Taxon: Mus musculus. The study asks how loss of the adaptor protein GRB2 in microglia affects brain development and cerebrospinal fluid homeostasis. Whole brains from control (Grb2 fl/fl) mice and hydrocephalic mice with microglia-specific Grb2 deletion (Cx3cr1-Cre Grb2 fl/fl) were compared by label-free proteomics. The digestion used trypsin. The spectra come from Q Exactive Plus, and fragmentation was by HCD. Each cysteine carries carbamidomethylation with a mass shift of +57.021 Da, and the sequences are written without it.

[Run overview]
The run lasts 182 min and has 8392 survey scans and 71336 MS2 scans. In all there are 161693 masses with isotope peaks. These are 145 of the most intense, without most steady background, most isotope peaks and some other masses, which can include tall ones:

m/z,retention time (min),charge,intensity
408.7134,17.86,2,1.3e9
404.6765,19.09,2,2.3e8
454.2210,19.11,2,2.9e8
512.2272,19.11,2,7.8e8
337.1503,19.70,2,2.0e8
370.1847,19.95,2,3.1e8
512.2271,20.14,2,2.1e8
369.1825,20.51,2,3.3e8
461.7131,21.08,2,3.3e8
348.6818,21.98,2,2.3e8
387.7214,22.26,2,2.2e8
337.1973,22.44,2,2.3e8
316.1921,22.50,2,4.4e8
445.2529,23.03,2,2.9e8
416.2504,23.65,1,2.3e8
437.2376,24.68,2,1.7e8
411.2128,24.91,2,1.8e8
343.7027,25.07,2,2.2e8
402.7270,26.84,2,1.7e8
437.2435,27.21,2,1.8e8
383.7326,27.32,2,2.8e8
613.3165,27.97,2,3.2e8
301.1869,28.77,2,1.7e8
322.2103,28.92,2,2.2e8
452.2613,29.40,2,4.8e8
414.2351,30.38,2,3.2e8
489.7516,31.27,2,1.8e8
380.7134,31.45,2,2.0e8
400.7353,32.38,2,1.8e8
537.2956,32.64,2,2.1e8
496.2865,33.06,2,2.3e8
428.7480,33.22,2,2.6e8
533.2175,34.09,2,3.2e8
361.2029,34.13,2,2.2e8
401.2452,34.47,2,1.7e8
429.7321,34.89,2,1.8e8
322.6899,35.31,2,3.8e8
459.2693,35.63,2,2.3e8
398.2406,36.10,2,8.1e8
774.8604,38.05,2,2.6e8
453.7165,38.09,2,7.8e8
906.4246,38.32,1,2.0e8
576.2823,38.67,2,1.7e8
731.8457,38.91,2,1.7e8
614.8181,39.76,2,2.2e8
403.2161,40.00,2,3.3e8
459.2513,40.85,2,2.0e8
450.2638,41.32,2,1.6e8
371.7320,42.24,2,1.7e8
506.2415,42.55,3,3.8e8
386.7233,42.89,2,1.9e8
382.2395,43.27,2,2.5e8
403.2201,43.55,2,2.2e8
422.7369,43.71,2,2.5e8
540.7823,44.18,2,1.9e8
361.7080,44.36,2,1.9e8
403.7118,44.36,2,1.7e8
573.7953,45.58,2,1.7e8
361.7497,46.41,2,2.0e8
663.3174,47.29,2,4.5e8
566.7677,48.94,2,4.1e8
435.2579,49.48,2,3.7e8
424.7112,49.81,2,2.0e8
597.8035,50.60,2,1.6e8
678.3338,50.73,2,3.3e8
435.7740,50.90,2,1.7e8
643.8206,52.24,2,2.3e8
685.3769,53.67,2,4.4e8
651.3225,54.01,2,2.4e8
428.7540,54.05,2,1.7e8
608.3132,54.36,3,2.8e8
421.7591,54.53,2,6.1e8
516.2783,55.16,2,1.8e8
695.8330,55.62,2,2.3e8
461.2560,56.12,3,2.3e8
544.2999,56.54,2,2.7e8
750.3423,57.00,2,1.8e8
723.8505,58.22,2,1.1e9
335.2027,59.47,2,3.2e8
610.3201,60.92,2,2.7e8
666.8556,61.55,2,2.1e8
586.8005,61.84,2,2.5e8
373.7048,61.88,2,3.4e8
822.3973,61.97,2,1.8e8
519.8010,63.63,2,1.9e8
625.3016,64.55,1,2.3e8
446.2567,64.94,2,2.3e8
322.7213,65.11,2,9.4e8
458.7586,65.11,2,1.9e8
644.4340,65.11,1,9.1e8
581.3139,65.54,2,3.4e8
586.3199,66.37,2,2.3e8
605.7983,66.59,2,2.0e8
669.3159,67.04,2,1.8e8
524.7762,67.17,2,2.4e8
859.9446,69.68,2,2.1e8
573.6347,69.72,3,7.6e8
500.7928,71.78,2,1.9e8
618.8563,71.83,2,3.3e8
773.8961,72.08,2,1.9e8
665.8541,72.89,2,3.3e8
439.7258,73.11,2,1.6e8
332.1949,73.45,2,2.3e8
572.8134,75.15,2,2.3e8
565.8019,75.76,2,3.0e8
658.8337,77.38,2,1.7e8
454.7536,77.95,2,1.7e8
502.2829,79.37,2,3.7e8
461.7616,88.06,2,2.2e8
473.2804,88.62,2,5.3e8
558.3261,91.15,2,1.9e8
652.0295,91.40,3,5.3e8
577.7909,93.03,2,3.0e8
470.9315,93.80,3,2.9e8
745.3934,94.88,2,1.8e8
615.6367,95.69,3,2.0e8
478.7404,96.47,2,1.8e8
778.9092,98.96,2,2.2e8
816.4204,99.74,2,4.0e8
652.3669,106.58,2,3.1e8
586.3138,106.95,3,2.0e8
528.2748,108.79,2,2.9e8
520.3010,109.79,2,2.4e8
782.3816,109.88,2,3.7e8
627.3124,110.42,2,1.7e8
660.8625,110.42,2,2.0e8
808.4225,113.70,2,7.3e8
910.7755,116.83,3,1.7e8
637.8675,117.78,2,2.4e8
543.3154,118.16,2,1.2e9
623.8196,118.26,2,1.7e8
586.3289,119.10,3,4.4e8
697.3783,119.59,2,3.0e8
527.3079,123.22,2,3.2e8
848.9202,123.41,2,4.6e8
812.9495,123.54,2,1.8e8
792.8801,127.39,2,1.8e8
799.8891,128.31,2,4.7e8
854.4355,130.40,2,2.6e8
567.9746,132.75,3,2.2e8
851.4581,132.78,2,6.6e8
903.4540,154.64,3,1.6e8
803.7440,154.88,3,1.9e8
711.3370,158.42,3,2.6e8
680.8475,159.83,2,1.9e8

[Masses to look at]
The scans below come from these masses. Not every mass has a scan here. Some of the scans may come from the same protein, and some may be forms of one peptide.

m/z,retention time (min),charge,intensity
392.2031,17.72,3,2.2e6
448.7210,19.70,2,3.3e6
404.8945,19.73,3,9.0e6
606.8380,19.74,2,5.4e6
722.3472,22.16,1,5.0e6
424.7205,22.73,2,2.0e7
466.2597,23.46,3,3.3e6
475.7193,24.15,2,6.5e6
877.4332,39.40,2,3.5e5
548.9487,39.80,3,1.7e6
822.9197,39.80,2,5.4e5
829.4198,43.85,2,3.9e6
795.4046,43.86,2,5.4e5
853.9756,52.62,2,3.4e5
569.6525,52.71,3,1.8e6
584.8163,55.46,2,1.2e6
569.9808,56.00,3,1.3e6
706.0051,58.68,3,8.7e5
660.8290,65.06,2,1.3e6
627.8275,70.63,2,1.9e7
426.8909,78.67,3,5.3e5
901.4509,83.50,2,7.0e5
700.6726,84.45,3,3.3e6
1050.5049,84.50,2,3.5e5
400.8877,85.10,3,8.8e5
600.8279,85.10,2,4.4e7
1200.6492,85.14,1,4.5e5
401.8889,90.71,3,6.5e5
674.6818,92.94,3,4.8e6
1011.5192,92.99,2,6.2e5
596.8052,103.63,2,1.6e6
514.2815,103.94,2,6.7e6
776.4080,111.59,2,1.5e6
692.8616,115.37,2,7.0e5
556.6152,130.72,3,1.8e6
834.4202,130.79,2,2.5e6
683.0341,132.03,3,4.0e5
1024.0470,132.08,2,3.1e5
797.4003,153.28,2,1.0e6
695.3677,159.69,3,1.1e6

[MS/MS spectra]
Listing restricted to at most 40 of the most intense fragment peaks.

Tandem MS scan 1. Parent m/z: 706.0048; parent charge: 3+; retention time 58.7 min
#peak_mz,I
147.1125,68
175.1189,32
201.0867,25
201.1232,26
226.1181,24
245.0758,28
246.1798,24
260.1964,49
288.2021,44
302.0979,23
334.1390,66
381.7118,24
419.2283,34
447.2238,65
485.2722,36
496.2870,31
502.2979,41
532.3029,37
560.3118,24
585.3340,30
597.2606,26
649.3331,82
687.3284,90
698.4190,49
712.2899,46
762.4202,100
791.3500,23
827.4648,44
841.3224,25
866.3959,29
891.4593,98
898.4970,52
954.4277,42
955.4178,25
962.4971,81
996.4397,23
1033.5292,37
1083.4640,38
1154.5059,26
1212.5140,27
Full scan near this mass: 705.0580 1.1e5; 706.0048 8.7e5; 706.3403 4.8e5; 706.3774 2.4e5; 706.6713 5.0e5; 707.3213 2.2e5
Explained peaks:
147.1125: y1 +K
246.1798: y2 +V
502.2979: y4 +QQ
649.3331: y5 +M(+15.99)
762.4202: y6 +L
381.7118: y6^2+
891.4593: y7 +E
962.4971: y8 +A
1033.5292: y9 +A
496.2870: b5
954.4277: b10
1083.4640: b11 +E
1154.5059: b12 +A
485.2722: y4-NH3
585.3340: y5-CH4SO
698.4190: y6-CH4SO
827.4648: y7-CH4SO
898.4970: y8-CH4SO
226.1181: b2-NH3
201.0867: internal-EA
245.0758: internal-DE
Match: KNPGVGNGDDEAAELM(+15.99)QQVK [near certain]

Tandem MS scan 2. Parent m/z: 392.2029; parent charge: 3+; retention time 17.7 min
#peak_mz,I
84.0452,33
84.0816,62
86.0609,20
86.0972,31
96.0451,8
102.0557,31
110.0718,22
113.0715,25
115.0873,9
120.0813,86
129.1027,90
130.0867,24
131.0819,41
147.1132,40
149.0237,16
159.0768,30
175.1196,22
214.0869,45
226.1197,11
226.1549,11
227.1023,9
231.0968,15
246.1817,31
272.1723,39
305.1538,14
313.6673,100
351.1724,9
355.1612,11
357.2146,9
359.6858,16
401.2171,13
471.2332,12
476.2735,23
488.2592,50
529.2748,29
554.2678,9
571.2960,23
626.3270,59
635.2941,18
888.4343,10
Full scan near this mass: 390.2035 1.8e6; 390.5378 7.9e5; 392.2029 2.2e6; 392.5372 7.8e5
Explained peaks:
147.1132: y1 +K
246.1817: y2 +V
476.2735: y4 +TE
888.4343: y8
159.0768: b2 +GT
129.1027: y1-H2O
130.0867: y1-NH3
357.2146: y3-H2O
131.0819: a2
84.0452: immonium E-H2O
84.0816: immonium K-NH3
102.0557: immonium E
Match: GTKPEGETEVK [near certain]

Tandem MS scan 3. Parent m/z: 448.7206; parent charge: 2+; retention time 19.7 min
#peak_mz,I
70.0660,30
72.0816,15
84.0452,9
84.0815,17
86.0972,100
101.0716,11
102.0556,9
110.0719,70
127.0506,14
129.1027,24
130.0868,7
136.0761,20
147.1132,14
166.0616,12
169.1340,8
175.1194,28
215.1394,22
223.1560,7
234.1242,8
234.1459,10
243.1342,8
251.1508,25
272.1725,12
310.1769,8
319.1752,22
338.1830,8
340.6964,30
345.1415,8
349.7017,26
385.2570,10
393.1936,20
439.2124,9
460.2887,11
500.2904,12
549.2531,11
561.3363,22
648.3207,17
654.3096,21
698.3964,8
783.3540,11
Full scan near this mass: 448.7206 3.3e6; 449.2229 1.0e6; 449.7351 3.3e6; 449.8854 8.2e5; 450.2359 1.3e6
Explained peaks:
147.1132: y1 +K
310.1769: y2 +Y
654.3096: y5 +SEQ
783.3540: y6 +E
243.1342: b2 +IE
129.1027: y1-H2O
130.0868: y1-NH3
215.1394: a2
345.1415: internal-SEQ
84.0452: immonium E-H2O
84.0815: immonium K-NH3
86.0972: immonium L/I
101.0716: immonium Q
102.0556: immonium E
136.0761: immonium Y
Match: IESEQYK [near certain]

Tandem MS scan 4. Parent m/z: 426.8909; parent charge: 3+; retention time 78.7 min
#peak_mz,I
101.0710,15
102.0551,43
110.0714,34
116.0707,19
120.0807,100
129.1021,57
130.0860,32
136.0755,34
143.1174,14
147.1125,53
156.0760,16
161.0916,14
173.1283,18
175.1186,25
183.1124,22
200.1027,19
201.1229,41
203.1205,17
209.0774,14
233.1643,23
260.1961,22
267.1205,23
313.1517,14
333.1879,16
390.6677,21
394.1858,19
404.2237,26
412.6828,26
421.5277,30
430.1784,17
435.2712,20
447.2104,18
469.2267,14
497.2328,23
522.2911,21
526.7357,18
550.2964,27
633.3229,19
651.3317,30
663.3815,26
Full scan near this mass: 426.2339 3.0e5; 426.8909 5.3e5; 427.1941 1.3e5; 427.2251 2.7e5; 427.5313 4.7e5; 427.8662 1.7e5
Explained peaks:
147.1125: y1 +K
260.1961: y2 +L
522.2911: y4 +DF
651.3317: y5 +E
129.1021: y1-H2O
130.0860: y1-NH3
633.3229: y5-H2O
497.2328: b4-H2O
102.0551: a1
101.0710: immonium Q
120.0807: immonium F
Match: EKQELEDFLK [very likely]

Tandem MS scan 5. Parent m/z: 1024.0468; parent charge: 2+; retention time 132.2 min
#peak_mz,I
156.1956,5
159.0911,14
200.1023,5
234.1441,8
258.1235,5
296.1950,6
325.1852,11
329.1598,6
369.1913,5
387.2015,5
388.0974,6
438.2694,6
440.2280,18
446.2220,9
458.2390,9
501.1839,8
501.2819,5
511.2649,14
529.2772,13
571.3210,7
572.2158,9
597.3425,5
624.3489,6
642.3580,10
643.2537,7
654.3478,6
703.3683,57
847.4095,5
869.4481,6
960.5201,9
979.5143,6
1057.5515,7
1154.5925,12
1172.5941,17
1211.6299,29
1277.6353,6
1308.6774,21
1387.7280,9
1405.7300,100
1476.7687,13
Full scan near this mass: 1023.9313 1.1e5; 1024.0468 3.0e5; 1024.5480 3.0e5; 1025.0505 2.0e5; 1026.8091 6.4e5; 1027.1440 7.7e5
Explained peaks:
234.1441: y2 +SK
446.2220: y4 +PD
703.3683: y7 +GLS
847.4095: y9 +SG
1057.5515: y11 +PL
529.2772: y11^2+
1154.5925: y12 +P
1211.6299: y13 +G
1308.6774: y14 +P
1405.7300: y15 +P
1476.7687: y16 +A
571.3210: b5
642.3580: b6 +A
1387.7280: y15-H2O
296.1950: b3-H2O
624.3489: b6-H2O
258.1235: internal-WA
329.1598: internal-WAA
369.1913: internal-SLW-H2O
387.2015: internal-SLW
458.2390: internal-SLWA
159.0911: immonium W
Match: LSLWAAPPGPPLSGGLSPDSK [near certain]

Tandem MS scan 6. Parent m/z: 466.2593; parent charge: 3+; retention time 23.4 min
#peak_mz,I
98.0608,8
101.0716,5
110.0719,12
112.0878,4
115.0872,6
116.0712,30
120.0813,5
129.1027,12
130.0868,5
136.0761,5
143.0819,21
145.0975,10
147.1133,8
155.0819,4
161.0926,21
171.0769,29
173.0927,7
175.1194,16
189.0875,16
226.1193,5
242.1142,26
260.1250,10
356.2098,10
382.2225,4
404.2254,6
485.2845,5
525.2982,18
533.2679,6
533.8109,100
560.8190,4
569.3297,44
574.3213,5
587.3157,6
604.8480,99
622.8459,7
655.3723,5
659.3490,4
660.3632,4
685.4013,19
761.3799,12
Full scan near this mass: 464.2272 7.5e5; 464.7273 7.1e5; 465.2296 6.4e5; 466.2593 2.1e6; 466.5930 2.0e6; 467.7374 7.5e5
Explained peaks:
175.1194: y1 +R
404.2254: y3 +TQ
685.4013: y6 +PIA
485.2845: y8^2+ +QR
533.8109: y9^2+ +P
569.3297: y10^2+ +A
604.8480: y11^2+ +A
655.3723: y12^2+ +T
189.0875: b2 +ST
260.1250: b3 +A
525.2982: y9-NH3^2+
560.8190: y10-NH3^2+
171.0769: b2-H2O
242.1142: b3-H2O
161.0926: a2
115.0872: internal-AA-CO
143.0819: internal-AA
145.0975: internal-TA-CO
155.0819: internal-TA-H2O
173.0927: internal-TA
226.1193: internal-PQ
382.2225: internal-PQR
101.0716: immonium Q
112.0878: immonium R-NH3
Match: STAAPQRPIATQR [near certain]

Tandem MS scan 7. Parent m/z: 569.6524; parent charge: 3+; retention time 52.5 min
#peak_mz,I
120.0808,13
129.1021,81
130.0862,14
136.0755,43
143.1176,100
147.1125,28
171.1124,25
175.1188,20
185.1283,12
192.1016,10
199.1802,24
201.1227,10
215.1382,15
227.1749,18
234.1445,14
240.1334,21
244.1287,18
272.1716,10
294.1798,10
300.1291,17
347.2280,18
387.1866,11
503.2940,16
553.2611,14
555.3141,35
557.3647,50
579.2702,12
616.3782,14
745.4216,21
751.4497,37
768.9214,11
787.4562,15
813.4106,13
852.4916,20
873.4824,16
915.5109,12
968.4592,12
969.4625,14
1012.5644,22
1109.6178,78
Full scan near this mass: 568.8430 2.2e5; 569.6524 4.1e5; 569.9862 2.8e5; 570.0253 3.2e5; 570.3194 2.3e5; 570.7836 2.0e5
Explained peaks:
147.1125: y1 +K
347.2280: y3 +TV
557.3647: y5 +PI
787.4562: y7 +TE
915.5109: y9 +GA
1012.5644: y10 +P
1109.6178: y11 +P
555.3141: y11^2+
768.9214: y15^2+
171.1124: b2 +GL
129.1021: y1-H2O
130.0862: y1-NH3
143.1176: a2
201.1227: internal-TV
215.1382: internal-IT
300.1291: internal-NGQ
553.2611: internal-PPGATE
Match: GLNGQKPPGATEPITVK [near certain]

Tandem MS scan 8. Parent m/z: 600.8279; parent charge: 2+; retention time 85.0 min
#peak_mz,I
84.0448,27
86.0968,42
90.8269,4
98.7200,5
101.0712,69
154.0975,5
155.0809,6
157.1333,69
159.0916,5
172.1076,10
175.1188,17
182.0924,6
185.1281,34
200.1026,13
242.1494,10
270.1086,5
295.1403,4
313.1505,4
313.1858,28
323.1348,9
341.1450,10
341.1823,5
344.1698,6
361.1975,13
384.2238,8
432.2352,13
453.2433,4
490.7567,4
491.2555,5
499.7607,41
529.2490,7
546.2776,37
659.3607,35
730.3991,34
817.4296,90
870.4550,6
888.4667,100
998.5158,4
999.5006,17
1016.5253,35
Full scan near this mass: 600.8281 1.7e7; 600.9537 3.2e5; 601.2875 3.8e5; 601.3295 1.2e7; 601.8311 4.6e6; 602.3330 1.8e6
Explained peaks:
175.1188: y1 +R
361.1975: y2 +W
432.2352: y3 +A
546.2776: y4 +N
659.3607: y5 +L
730.3991: y6 +A
817.4296: y7 +S
888.4667: y8 +A
1016.5253: y9 +Q
185.1281: b2 +AL
313.1858: b3 +Q
384.2238: b4 +A
344.1698: y2-NH3
529.2490: y4-NH3
870.4550: y8-H2O
998.5158: y9-H2O
999.5006: y9-NH3
499.7607: y9-H2O^2+
453.2433: b5-H2O
157.1333: a2
172.1076: internal-QA-CO
200.1026: internal-QA
242.1494: internal-LQ
84.0448: immonium Q-NH3
86.0968: immonium L/I
101.0712: immonium Q
159.0916: immonium W
Match: ALQASALNAWR [near certain]

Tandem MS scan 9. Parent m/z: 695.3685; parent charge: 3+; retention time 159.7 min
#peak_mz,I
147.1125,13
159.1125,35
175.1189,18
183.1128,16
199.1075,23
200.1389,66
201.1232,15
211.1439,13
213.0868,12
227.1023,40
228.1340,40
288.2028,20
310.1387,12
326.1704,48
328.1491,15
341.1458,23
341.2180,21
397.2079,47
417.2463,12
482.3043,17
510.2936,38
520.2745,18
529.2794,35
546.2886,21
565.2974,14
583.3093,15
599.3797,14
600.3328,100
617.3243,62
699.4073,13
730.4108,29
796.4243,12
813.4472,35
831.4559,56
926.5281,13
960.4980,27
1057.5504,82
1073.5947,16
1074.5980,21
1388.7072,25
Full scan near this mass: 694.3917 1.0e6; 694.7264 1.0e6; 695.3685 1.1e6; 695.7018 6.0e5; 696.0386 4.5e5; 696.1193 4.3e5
Explained peaks: nothing assigned
Match: no reliable match
Some peaks fit a peptide that may have been co-isolated: NLISPDLGVVFLNVPENLK, charge 3, m/z 694.39; its peaks: y1 147.1125, b2 228.1340, b3 341.2180, y5 600.3328, y6 699.4073, y7 813.4472, y8 926.5281, y9 1073.5947

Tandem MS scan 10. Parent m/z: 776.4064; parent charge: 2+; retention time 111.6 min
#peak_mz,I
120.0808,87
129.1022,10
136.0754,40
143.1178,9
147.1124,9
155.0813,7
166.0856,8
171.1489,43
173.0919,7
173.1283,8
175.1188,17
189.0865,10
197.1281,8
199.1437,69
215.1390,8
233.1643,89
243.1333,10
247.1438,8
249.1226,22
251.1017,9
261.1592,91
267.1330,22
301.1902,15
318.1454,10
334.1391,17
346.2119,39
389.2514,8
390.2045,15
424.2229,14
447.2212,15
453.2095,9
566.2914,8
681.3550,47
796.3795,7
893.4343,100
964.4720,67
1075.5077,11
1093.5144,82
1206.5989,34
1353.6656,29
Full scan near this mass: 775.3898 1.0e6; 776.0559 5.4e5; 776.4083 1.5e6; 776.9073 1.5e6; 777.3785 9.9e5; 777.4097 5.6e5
Explained peaks:
175.1188: y1 +R
389.2514: y3 +TL
681.3550: y5 +YE
796.3795: y6 +D
893.4343: y7 +P
447.2212: y7^2+
964.4720: y8 +A
1093.5144: y9 +E
1206.5989: y10 +I
1353.6656: y11 +F
199.1437: b2 +VV
346.2119: b3 +F
1075.5077: y9-H2O
171.1489: a2
197.1281: internal-TL-H2O
215.1390: internal-TL
233.1643: internal-FI-CO
243.1333: internal-IE
247.1438: internal-VF
261.1592: internal-FI
390.2045: internal-FIE
120.0808: immonium F
136.0754: immonium Y
Match: VVFIEAPDYETLR [near certain]

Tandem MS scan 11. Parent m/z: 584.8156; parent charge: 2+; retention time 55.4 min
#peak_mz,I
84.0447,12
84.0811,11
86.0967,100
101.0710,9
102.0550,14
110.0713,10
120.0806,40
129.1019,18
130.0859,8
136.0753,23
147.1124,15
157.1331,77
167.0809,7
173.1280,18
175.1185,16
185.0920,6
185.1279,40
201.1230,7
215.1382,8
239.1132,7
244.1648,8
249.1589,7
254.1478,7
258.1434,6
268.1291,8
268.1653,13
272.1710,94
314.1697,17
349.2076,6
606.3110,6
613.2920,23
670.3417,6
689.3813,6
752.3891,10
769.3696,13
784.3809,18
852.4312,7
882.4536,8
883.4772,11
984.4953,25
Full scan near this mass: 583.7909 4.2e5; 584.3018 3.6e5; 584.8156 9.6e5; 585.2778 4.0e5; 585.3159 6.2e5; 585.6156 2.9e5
Explained peaks:
147.1124: y1 +K
349.2076: y3 +TT
670.3417: y6 +SAY
784.3809: y7 +N
984.4953: y9 +SI
185.1279: b2 +AI
129.1019: y1-H2O
130.0859: y1-NH3
254.1478: b3-H2O
157.1331: a2
244.1648: a3
173.1280: internal-IS-CO
201.1230: internal-IS
84.0811: immonium K-NH3
86.0967: immonium L/I
136.0753: immonium Y
Match: AISINSAYTTK [near certain]

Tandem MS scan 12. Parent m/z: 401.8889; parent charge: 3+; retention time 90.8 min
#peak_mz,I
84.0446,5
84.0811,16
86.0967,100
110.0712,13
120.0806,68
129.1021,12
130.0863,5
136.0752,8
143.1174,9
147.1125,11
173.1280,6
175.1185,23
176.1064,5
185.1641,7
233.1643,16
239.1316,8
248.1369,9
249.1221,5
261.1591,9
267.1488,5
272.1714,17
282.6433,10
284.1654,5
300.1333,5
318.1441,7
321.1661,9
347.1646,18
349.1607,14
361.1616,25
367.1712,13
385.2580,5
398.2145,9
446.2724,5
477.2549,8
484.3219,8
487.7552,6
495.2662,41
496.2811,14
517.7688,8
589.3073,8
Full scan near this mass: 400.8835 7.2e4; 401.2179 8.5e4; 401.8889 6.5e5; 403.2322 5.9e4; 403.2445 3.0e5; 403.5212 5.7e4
Explained peaks:
147.1125: y1 +K
398.2145: y4 +GGH
495.2662: y5 +P
248.1369: y5^2+
261.1591: b2 +LF
129.1021: y1-H2O
130.0863: y1-NH3
233.1643: a2
249.1221: internal-FT
349.1607: internal-PGGH
84.0811: immonium K-NH3
86.0967: immonium L/I
110.0712: immonium H
120.0806: immonium F
Match: LFFTSIPGGHK [very likely]

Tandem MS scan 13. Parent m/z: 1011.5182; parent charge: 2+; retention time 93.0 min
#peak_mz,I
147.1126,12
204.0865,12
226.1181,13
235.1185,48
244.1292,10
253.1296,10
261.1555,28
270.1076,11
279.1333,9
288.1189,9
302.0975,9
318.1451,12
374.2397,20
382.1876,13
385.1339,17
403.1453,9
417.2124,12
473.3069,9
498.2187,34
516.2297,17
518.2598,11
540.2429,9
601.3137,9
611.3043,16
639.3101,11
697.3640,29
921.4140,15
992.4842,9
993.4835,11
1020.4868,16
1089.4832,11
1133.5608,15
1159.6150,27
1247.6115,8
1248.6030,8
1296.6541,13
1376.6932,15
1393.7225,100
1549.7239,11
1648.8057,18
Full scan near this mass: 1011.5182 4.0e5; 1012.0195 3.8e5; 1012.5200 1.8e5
Explained peaks:
147.1126: y1 +K
261.1555: y2 +N
374.2397: y3 +L
473.3069: y4 +V
1159.6150: y10
1393.7225: y12 +PH
697.3640: y12^2+
516.2297: b5
1549.7239: b14
1648.8057: b15 +V
244.1292: y2-NH3
1376.6932: y12-NH3
498.2187: b5-H2O
611.3043: b6-H2O
992.4842: b9-H2O
235.1185: internal-PH
270.1076: internal-GET-H2O
288.1189: internal-GET
302.0975: internal-DGE
382.1876: internal-PHF
403.1453: internal-DGET
540.2429: internal-PANQE
639.3101: internal-PANQEV
993.4835: b9-H2O isotope
Match: LDGETIPHFPANQEVLNK [very likely]

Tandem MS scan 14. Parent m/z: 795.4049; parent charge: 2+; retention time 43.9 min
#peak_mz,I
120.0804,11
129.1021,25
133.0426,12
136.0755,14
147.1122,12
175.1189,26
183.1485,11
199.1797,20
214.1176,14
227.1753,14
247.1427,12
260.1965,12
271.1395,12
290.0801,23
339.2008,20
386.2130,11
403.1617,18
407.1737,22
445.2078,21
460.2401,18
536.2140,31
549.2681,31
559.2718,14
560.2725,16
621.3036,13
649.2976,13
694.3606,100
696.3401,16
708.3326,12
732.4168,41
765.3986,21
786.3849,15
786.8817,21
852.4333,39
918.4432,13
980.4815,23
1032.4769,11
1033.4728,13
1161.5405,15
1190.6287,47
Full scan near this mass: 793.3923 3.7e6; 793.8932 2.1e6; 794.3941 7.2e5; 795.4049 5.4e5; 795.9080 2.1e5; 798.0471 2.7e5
Explained peaks:
175.1189: y1 +R
386.2130: y3 +PN
694.3606: y6 +PPN
765.3986: y7 +A
852.4333: y8 +S
980.4815: y9 +Q
1190.6287: y11 +PL
214.1176: b2 +VN
271.1395: b3 +G
786.8817: prec-NH3^2+
339.2008: internal-PLQ
Match: VNGEPLQSAPPNPNR [near certain]

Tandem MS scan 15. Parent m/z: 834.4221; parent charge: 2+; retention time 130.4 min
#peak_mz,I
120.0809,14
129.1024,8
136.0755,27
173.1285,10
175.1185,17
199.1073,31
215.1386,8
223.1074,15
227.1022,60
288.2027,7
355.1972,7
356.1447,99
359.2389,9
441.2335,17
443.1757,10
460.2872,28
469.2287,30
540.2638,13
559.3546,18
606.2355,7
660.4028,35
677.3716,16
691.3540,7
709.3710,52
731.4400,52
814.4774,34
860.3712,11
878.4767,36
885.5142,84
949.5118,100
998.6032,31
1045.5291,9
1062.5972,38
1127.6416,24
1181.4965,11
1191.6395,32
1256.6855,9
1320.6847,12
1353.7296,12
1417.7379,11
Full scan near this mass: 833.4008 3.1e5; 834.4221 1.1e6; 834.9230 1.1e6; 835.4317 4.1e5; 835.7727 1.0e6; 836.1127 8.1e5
Explained peaks:
175.1185: y1 +R
288.2027: y2 +L
359.2389: y3 +A
460.2872: y4 +T
559.3546: y5 +V
660.4028: y6 +T
731.4400: y7 +A
878.4767: y8 +M(+15.99)
949.5118: y9 +A
1062.5972: y10 +I
1191.6395: y11 +E
1320.6847: y12 +E
1417.7379: y13 +P
709.3710: y13^2+
606.2355: b5
814.4774: y8-CH4SO
885.5142: y9-CH4SO
998.6032: y10-CH4SO
1127.6416: y11-CH4SO
1256.6855: y12-CH4SO
1353.7296: y13-CH4SO
677.3716: y13-CH4SO^2+
223.1074: a2
199.1073: internal-PE-CO
227.1022: internal-PE
356.1447: internal-PEE
443.1757: internal-SPEE
469.2287: internal-PEEI
540.2638: internal-PEEIA
136.0755: immonium Y
Match: YSPEEIAM(+15.99)ATVTALR [near certain]

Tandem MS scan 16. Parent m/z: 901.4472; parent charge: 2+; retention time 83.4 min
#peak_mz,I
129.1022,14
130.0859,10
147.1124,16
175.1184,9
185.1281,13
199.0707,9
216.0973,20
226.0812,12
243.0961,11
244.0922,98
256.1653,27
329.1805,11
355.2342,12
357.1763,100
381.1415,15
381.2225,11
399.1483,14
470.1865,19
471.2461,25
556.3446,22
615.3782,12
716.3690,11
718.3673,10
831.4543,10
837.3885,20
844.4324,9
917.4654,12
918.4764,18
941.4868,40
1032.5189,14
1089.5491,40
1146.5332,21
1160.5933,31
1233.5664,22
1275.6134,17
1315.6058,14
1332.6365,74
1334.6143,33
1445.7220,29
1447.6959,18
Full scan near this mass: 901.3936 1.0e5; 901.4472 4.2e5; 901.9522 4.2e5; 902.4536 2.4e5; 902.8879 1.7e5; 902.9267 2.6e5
Explained peaks:
147.1124: y1 +K
615.3782: y5
831.4543: y7 +SE
1089.5491: y10 +GNS
1160.5933: y11 +A
1275.6134: y12 +D
1332.6365: y13 +G
1445.7220: y14 +L
844.4324: y16^2+ +EL
244.0922: b2 +NE
357.1763: b3 +L
129.1022: y1-H2O
130.0859: y1-NH3
1315.6058: y13-NH3
226.0812: b2-H2O
216.0973: a2
329.1805: a3
Match: NELLGDAGNSSENQLIK [near certain]
Likely interfering peptide: AIAVLTSGGDAQGMNAAVR, charge 2, m/z 901.47; its peaks: y1 175.1184, b2 185.1281, b3 256.1653, b4 355.2342, y7 718.3673, y9 917.4654, y12 1146.5332, y13 1233.5664, y14 1334.6143, y15 1447.6959

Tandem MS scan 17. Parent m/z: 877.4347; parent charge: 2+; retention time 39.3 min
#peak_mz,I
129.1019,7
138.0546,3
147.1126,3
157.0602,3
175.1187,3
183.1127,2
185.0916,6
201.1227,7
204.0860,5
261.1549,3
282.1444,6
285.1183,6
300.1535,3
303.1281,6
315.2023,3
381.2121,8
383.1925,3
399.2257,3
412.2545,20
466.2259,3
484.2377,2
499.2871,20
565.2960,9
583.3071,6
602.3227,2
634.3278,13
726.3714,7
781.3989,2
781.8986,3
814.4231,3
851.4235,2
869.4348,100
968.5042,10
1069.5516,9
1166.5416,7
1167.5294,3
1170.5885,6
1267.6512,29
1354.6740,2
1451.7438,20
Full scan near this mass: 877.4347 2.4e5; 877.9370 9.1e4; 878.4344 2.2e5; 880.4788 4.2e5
Explained peaks:
147.1126: y1 +K
315.2023: y3 +PA
412.2545: y4 +P
499.2871: y5 +S
869.4348: y9
968.5042: y10 +V
1069.5516: y11 +T
1170.5885: y12 +T
1267.6512: y13 +P
634.3278: y13^2+
1354.6740: y14 +S
1451.7438: y15 +P
726.3714: y15^2+
303.1281: b3 +SSQ
129.1019: y1-H2O
201.1227: y2-NH3
851.4235: y9-H2O
781.3989: y16-H2O^2+
157.0602: b2-H2O
285.1183: b3-H2O
185.0916: internal-PS
282.1444: internal-PSP
300.1535: internal-PTT
383.1925: internal-PSPT
399.2257: internal-PTTV
484.2377: internal-PSPTT
583.3071: internal-PSPTTV
781.8986: y16-H2O^2+ isotope
Match: SSQPSPTTVPASDSPPAK [near certain]

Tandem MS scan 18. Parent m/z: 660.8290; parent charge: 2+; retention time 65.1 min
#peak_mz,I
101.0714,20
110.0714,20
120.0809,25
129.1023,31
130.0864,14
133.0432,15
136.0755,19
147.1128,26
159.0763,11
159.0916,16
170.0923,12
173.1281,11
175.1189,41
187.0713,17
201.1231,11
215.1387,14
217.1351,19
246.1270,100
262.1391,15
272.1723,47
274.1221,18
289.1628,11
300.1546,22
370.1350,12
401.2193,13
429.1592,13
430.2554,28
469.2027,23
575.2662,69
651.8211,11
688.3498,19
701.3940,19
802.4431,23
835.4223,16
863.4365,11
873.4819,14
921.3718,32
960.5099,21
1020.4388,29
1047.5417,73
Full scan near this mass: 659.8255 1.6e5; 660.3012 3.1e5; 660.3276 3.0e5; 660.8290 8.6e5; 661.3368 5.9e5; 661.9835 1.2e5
Explained peaks:
147.1128: y1 +K
262.1391: y2 +D
575.2662: y5 +PTD
688.3498: y6 +L
835.4223: y7 +F
129.1023: y1-H2O
130.0864: y1-NH3
370.1350: b4-NH3
469.2027: b5-NH3
101.0714: a1
651.8211: prec-H2O^2+
429.1592: internal-PTDD
120.0809: immonium F
Match: QSGNVFLPTDDK [very likely]

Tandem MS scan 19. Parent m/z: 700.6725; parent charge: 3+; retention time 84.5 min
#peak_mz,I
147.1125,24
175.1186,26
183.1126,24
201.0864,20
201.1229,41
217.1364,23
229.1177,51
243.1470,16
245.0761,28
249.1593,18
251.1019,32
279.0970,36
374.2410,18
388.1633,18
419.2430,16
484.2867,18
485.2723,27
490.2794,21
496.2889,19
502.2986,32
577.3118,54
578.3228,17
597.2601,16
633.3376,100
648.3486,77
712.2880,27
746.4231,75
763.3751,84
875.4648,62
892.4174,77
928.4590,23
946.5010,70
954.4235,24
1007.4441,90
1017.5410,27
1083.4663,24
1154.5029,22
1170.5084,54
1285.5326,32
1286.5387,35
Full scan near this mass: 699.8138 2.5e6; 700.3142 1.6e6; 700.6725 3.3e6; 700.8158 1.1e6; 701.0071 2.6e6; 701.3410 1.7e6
Against scan 1, the neutral mass is about 16.00 Da lighter. Recurring here: scan 1's b5, b10, b11, b12, y1 and y4. Shifted by that mass: that scan's y5 to 633.3376, y6 to 746.4231, y7 to 875.4648, y8 to 946.5010, y9 to 1017.5410.
Explained peaks:
147.1125: y1 +K
374.2410: y3 +QV
502.2986: y4 +Q
633.3376: y5 +M
746.4231: y6 +L
875.4648: y7 +E
946.5010: y8 +A
1017.5410: y9 +A
243.1470: b2 +KN
496.2889: b5 +PGV
954.4235: b10
1083.4663: b11 +E
1154.5029: b12 +A
484.2867: y4-H2O
485.2723: y4-NH3
388.1633: internal-MQQ
Match: KNPGVGNGDDEAAELMQQVK [near certain]

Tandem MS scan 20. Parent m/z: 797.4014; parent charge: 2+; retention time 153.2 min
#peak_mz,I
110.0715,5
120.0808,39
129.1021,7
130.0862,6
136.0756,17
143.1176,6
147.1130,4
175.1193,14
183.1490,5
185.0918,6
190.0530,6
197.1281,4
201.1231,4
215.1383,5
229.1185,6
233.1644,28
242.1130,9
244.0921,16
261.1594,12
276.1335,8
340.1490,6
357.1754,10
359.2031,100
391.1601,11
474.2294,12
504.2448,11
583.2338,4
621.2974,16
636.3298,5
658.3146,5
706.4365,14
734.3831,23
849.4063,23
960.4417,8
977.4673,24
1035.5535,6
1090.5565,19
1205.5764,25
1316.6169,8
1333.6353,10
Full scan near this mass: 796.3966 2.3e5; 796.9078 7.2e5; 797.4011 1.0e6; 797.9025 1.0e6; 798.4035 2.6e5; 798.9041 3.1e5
Explained peaks:
175.1193: y1 +R
359.2031: y3 +PS
474.2294: y4 +D
621.2974: y5 +F
734.3831: y6 +L
849.4063: y7 +D
977.4673: y8 +Q
1090.5565: y9 +L
1205.5764: y10 +D
1333.6353: y11 +Q
261.1594: b2 +LF
504.2448: b4 +QD
960.4417: y8-NH3
1316.6169: y11-NH3
658.3146: y11-H2O^2+
233.1644: a2
185.0918: internal-PS
201.1231: internal-DL-CO
229.1185: internal-DL
244.0921: internal-QD
276.1335: internal-FQ
357.1754: internal-QDL
391.1601: internal-FQD
120.0808: immonium F
Match: LFQDLQDLFDPSR [near certain]

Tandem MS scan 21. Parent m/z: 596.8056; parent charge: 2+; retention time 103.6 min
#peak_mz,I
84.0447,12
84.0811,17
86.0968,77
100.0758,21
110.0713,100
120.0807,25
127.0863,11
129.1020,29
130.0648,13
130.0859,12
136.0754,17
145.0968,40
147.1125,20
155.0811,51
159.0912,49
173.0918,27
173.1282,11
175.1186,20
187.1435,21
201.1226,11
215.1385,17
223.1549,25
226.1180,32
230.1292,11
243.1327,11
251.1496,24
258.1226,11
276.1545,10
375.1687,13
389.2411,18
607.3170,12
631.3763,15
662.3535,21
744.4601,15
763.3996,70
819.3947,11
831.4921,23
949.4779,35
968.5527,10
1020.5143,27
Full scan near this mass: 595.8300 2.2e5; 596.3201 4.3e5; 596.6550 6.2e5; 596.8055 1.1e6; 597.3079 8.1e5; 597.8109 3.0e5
Explained peaks:
147.1125: y1 +K
276.1545: y2 +E
389.2411: y3 +L
662.3535: y5 +CL
763.3996: y6 +T
949.4779: y7 +W
1020.5143: y8 +A
173.0918: b2 +AT
129.1020: y1-H2O
130.0859: y1-NH3
155.0811: b2-H2O
226.1180: b3-H2O
145.0968: a2
215.1385: internal-LE-CO
230.1292: internal-AW-CO
243.1327: internal-LE
258.1226: internal-AW
375.1687: internal-TCL
84.0447: immonium E-H2O
84.0811: immonium K-NH3
86.0968: immonium L/I
159.0912: immonium W
Match: ATAWTCLLEK [near certain]
Likely interfering peptide: HLEINPDHSIIETLR, charge 3, m/z 596.32; its peaks: y1 175.1186, b2 251.1496, b5 607.3170, y5 631.3763, y6 744.4601, b7 819.3947, y7 831.4921, y8 968.5527

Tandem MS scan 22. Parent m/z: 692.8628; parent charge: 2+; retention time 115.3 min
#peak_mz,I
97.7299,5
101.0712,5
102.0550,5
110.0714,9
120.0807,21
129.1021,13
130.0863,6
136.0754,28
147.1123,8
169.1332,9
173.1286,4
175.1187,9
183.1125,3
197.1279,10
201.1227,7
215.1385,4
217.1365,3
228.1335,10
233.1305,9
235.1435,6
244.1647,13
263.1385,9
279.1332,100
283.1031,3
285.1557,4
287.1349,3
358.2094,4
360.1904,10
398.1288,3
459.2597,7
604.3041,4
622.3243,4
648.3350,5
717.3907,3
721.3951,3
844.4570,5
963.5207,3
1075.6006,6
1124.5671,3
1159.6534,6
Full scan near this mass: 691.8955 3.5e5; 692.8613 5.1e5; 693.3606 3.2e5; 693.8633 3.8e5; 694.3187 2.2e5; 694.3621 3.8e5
Explained peaks:
279.1332: y2 +PY
263.1385: b2 +YV
648.3350: b6
844.4570: b8 +PV
360.1904: y3-H2O
235.1435: a2
169.1332: internal-PV-CO
197.1279: internal-PV
285.1557: internal-VGQ
287.1349: internal-GQT
459.2597: internal-PVYV
101.0712: immonium Q
136.0754: immonium Y
Match: YVVGQTPVYVPY [likely]

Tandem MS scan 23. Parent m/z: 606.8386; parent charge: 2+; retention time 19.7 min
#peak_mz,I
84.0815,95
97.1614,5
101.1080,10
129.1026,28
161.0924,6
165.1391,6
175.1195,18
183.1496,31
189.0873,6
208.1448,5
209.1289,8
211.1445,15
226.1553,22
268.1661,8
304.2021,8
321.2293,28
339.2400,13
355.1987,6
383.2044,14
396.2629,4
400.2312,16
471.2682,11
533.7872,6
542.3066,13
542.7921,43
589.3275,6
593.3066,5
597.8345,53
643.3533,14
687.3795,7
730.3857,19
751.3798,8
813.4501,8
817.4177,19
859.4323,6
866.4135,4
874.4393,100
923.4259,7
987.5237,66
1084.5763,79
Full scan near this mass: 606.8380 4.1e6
Explained peaks:
175.1195: y1 +R
400.2312: y3 +PQ
471.2682: y4 +A
542.3066: y5 +A
643.3533: y6 +T
730.3857: y7 +S
817.4177: y8 +S
874.4393: y9 +G
987.5237: y10 +L
1084.5763: y11 +P
542.7921: y11^2+
226.1553: b2 +KP
339.2400: b3 +L
396.2629: b4 +G
813.4501: b9
383.2044: y3-NH3
533.7872: y11-H2O^2+
208.1448: b2-H2O
209.1289: b2-NH3
321.2293: b3-H2O
101.1080: a1
597.8345: prec-H2O^2+
161.0924: internal-ST-CO
183.1496: internal-PL-CO
189.0873: internal-ST
211.1445: internal-PL
268.1661: internal-PLG
355.1987: internal-PLGS
84.0815: immonium K-NH3
Match: KPLGSSTAAPQR [near certain]

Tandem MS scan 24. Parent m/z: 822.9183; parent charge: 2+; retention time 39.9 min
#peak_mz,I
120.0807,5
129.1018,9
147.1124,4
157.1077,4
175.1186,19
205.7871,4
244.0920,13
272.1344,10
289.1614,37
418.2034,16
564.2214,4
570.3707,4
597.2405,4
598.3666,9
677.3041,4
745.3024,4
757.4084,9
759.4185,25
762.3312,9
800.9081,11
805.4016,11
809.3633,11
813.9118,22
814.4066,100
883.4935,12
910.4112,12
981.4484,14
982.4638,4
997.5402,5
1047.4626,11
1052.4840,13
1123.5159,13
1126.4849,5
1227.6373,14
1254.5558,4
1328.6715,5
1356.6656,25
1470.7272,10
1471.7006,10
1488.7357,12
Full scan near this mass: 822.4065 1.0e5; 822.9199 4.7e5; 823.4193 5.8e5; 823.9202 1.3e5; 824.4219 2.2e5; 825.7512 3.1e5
Explained peaks:
175.1186: y1 +R
289.1614: y2 +N
418.2034: y3 +E
762.3312: y6 +NTE
1047.4626: y9 +GVE
1488.7357: y13
598.3666: b5
883.4935: b8 +GVE
997.5402: b9 +N
1227.6373: b11 +TE
1356.6656: b12 +E
1470.7272: b13 +N
157.1077: y1-H2O
272.1344: y2-NH3
745.3024: y6-NH3
1471.7006: y13-NH3
570.3707: a5
1328.6715: a12
813.9118: prec-H2O^2+
814.4066: prec-NH3^2+
244.0920: internal-EN
Match: RLSQIGVENTEENR [near certain]
Likely interfering peptide: GTSFEAAATSGGSASSEK, charge 2, m/z 822.87; its peaks: y1 147.1124, y9 809.3633, y10 910.4112, y11 981.4484, y12 1052.4840, y13 1123.5159

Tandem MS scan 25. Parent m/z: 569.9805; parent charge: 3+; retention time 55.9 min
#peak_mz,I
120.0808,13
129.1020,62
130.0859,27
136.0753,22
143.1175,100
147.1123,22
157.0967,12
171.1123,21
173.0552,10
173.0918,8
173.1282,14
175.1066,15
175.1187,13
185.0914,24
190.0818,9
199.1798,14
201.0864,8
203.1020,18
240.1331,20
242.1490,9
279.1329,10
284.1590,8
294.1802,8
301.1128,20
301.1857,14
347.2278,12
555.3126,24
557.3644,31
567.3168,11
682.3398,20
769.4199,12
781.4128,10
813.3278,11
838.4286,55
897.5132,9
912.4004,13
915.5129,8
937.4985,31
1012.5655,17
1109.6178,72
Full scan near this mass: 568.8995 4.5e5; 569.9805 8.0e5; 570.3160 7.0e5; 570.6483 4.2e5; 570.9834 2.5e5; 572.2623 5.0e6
Against scan 7, this peptide measures about 0.98 Da heavier. Shared peaks include that scan's b2, y1, y3, y5, y9, y10, y11 and y11^2+. Shifted by that mass, divided by the ion's charge: that scan's y15^2+ to 769.4199.
Explained peaks:
147.1123: y1 +K
347.2278: y3 +TV
557.3644: y5 +PI
915.5129: y9
1012.5655: y10 +P
1109.6178: y11 +P
555.3126: y11^2+
769.4199: y15^2+
171.1123: b2 +GL
781.4128: b16^2+
129.1020: y1-H2O
130.0859: y1-NH3
143.1175: a2
173.0552: internal-N(+0.98)G
173.0918: internal-AT
301.1128: internal-N(+0.98)GQ
Match: GLN(+0.98)GQKPPGATEPITVK [very likely]

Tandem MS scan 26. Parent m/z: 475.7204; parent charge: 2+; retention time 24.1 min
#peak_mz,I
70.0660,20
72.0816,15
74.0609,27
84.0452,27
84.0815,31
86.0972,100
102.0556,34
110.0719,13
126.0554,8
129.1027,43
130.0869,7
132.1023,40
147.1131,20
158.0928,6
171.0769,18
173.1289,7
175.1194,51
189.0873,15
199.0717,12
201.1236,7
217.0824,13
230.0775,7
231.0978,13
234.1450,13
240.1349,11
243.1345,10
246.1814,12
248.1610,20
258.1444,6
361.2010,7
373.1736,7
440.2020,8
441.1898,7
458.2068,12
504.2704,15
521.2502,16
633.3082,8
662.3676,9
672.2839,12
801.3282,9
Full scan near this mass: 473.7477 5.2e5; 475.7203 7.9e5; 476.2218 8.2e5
Explained peaks:
147.1131: y1 +K
246.1814: y2 +V
504.2704: y4 +EE
633.3082: y5 +E
217.0824: b2 +TD
129.1027: y1-H2O
130.0869: y1-NH3
199.0717: b2-H2O
74.0609: a1
189.0873: a2
72.0816: immonium V
84.0452: immonium E-H2O
84.0815: immonium K-NH3
102.0556: immonium E
Match: TDTEEEVK [very likely]

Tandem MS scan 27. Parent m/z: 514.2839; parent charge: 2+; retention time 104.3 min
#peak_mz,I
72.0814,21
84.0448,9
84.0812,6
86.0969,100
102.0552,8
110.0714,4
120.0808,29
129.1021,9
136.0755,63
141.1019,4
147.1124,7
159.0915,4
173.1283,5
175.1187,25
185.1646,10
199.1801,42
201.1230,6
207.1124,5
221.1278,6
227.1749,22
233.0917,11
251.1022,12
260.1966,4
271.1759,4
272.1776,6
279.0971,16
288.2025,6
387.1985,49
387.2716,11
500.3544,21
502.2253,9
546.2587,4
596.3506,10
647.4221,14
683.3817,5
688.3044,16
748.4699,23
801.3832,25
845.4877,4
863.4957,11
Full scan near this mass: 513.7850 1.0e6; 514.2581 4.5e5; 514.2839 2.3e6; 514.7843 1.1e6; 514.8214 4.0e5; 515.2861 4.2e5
Explained peaks:
175.1187: y1 +R
387.1985: y3 +PD
502.2253: y4 +D
688.3044: y5 +W
801.3832: y6 +L
227.1749: b2 +LI
199.1801: a2
86.0969: immonium L/I
159.0915: immonium W
Match: LILWDPDR [very likely]
Likely interfering peptide: YDTFLVIR, charge 2, m/z 513.78; its peaks: b2 279.0971, y2 288.2025, y3 387.2716, y4 500.3544, y5 647.4221, y6 748.4699, y7 863.4957

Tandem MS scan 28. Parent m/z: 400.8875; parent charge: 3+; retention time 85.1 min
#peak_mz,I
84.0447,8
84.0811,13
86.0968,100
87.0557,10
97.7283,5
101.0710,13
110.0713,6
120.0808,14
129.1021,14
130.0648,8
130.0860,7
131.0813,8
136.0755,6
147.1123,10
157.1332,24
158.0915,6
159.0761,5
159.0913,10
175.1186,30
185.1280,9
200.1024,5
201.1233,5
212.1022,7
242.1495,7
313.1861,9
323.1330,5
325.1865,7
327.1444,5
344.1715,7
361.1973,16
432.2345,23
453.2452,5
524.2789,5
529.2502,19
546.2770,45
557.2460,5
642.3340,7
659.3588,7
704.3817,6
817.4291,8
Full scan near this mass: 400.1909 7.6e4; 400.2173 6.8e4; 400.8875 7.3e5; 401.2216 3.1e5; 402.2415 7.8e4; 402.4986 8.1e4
Same neutral mass as scan 8, in a different charge state and at about the same time. The peaks in common include scan 8's b2, b3, y1, y2, y3, y4, y5 and y7.
Explained peaks:
175.1186: y1 +R
361.1973: y2 +W
432.2345: y3 +A
546.2770: y4 +N
659.3588: y5 +L
817.4291: y7 +SA
185.1280: b2 +AL
313.1861: b3 +Q
158.0915: y1-NH3
344.1715: y2-NH3
529.2502: y4-NH3
642.3340: y5-NH3
453.2452: b5-H2O
524.2789: b6-H2O
157.1332: a2
131.0813: internal-AS-CO
159.0761: internal-AS
200.1024: internal-QA
242.1495: internal-LQ
84.0447: immonium Q-NH3
86.0968: immonium L/I
87.0557: immonium N
101.0710: immonium Q
159.0913: immonium W
Match: ALQASALNAWR [near certain]

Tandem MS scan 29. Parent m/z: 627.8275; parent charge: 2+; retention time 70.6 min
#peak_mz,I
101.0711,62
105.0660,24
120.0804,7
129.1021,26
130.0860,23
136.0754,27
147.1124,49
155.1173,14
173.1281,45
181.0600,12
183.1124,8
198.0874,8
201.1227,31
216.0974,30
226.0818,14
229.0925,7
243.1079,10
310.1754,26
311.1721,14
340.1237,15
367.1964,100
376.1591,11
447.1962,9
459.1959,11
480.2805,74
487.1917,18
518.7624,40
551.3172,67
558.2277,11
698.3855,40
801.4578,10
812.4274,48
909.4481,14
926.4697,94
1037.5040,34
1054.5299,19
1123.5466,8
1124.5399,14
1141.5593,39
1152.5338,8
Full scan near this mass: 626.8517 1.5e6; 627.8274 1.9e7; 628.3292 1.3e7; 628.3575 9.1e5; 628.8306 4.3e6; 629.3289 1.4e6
Explained peaks:
147.1124: y1 +K
310.1754: y2 +Y
367.1964: y3 +G
480.2805: y4 +L
551.3172: y5 +A
698.3855: y6 +F
812.4274: y7 +N
926.4697: y8 +N
1054.5299: y9 +Q
1141.5593: y10 +S
201.1227: b2 +LS
129.1021: y1-H2O
130.0860: y1-NH3
909.4481: y8-NH3
1037.5040: y9-NH3
1123.5466: y10-H2O
1124.5399: y10-NH3
183.1124: b2-H2O
311.1721: b3-H2O
173.1281: a2
198.0874: internal-SQ-H2O
216.0974: internal-SQ
229.0925: internal-NN
243.1079: internal-QN
376.1591: internal-NNF
447.1962: internal-NNFA
101.0711: immonium Q
120.0804: immonium F
136.0754: immonium Y
Match: LSQNNFALGYK [near certain]

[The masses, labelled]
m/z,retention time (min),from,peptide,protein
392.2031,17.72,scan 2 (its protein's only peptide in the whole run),GTKPEGETEVK,Strbp (rests on one peptide)
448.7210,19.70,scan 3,IESEQYK,Agap2
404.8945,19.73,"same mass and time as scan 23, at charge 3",KPLGSSTAAPQR,Mapre1
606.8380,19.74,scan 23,KPLGSSTAAPQR,Mapre1
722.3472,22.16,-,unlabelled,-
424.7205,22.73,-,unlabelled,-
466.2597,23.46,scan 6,STAAPQRPIATQR,Mapre1
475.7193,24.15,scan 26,TDTEEEVK,Rabep1
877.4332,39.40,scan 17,SSQPSPTTVPASDSPPAK,Map7d1
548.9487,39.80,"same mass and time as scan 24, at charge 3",RLSQIGVENTEENR,Aldoc
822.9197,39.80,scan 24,RLSQIGVENTEENR,Aldoc
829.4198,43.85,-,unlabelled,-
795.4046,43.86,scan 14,VNGEPLQSAPPNPNR,Nfasc
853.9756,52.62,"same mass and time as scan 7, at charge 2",GLNGQKPPGATEPITVK,Elavl2
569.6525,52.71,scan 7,GLNGQKPPGATEPITVK,Elavl2
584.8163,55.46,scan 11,AISINSAYTTK,Atp2b3
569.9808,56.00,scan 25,GLN(+0.98)GQKPPGATEPITVK,Elavl2
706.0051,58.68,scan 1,KNPGVGNGDDEAAELM(+15.99)QQVK,Mapre1
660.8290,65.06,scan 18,QSGNVFLPTDDK,Akr1b10
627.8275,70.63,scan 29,LSQNNFALGYK,Vdac3
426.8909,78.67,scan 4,EKQELEDFLK,Rabep1
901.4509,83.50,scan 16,NELLGDAGNSSENQLIK,Vti1a
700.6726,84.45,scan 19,KNPGVGNGDDEAAELMQQVK,Mapre1
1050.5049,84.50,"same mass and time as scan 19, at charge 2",KNPGVGNGDDEAAELMQQVK,Mapre1
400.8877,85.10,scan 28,ALQASALNAWR,Aldoc
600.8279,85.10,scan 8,ALQASALNAWR,Aldoc
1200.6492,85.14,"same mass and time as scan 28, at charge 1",ALQASALNAWR,Aldoc
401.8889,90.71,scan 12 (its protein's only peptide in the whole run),LFFTSIPGGHK,Custos (rests on one peptide)
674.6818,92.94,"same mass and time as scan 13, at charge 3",LDGETIPHFPANQEVLNK,Adss2
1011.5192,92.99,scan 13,LDGETIPHFPANQEVLNK,Adss2
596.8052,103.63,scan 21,ATAWTCLLEK,Ranbp3
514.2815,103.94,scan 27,LILWDPDR,Mpp2
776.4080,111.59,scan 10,VVFIEAPDYETLR,Mpp2
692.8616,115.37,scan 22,YVVGQTPVYVPY (uncertain),"Nfasc, if the peptide is right"
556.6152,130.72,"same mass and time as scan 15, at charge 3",YSPEEIAM(+15.99)ATVTALR,Aldoc
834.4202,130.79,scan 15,YSPEEIAM(+15.99)ATVTALR,Aldoc
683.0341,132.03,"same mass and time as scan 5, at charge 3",LSLWAAPPGPPLSGGLSPDSK,Agap2
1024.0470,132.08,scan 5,LSLWAAPPGPPLSGGLSPDSK,Agap2
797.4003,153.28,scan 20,LFQDLQDLFDPSR,Rapgef2
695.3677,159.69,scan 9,unlabelled,-

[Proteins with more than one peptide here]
- Scans 1, 6, 19 and 23: 3 peptides of Microtubule-associated protein RP/EB family member 1 (Mapre1, Q61166). These scans cover residues 151-168 and 182-201 of its 268 residues.
- Scans 3 and 5: 2 peptides of Arf-GAP with GTPase, ANK repeat and PH domain-containing protein 2 (Agap2, Q3UHD9). These scans cover residues 112-132 and 431-437 of its 1186 residues.
- Scans 4 and 26: 2 peptides of Rab GTPase-binding effector protein 1 (Rabep1, O35551). These scans cover residues 338-345 and 577-586 of its 862 residues.
- Scans 8, 15, 24 and 28: 3 peptides of Fructose-bisphosphate aldolase C (Aldoc, P05063). These scans cover residues 43-56, 244-258 and 305-315 of its 363 residues.
- Scans 10 and 27: 2 peptides of MAGUK p55 subfamily member 2 (Mpp2, Q9WV34). These scans cover residues 370-377 and 465-477 of its 552 residues.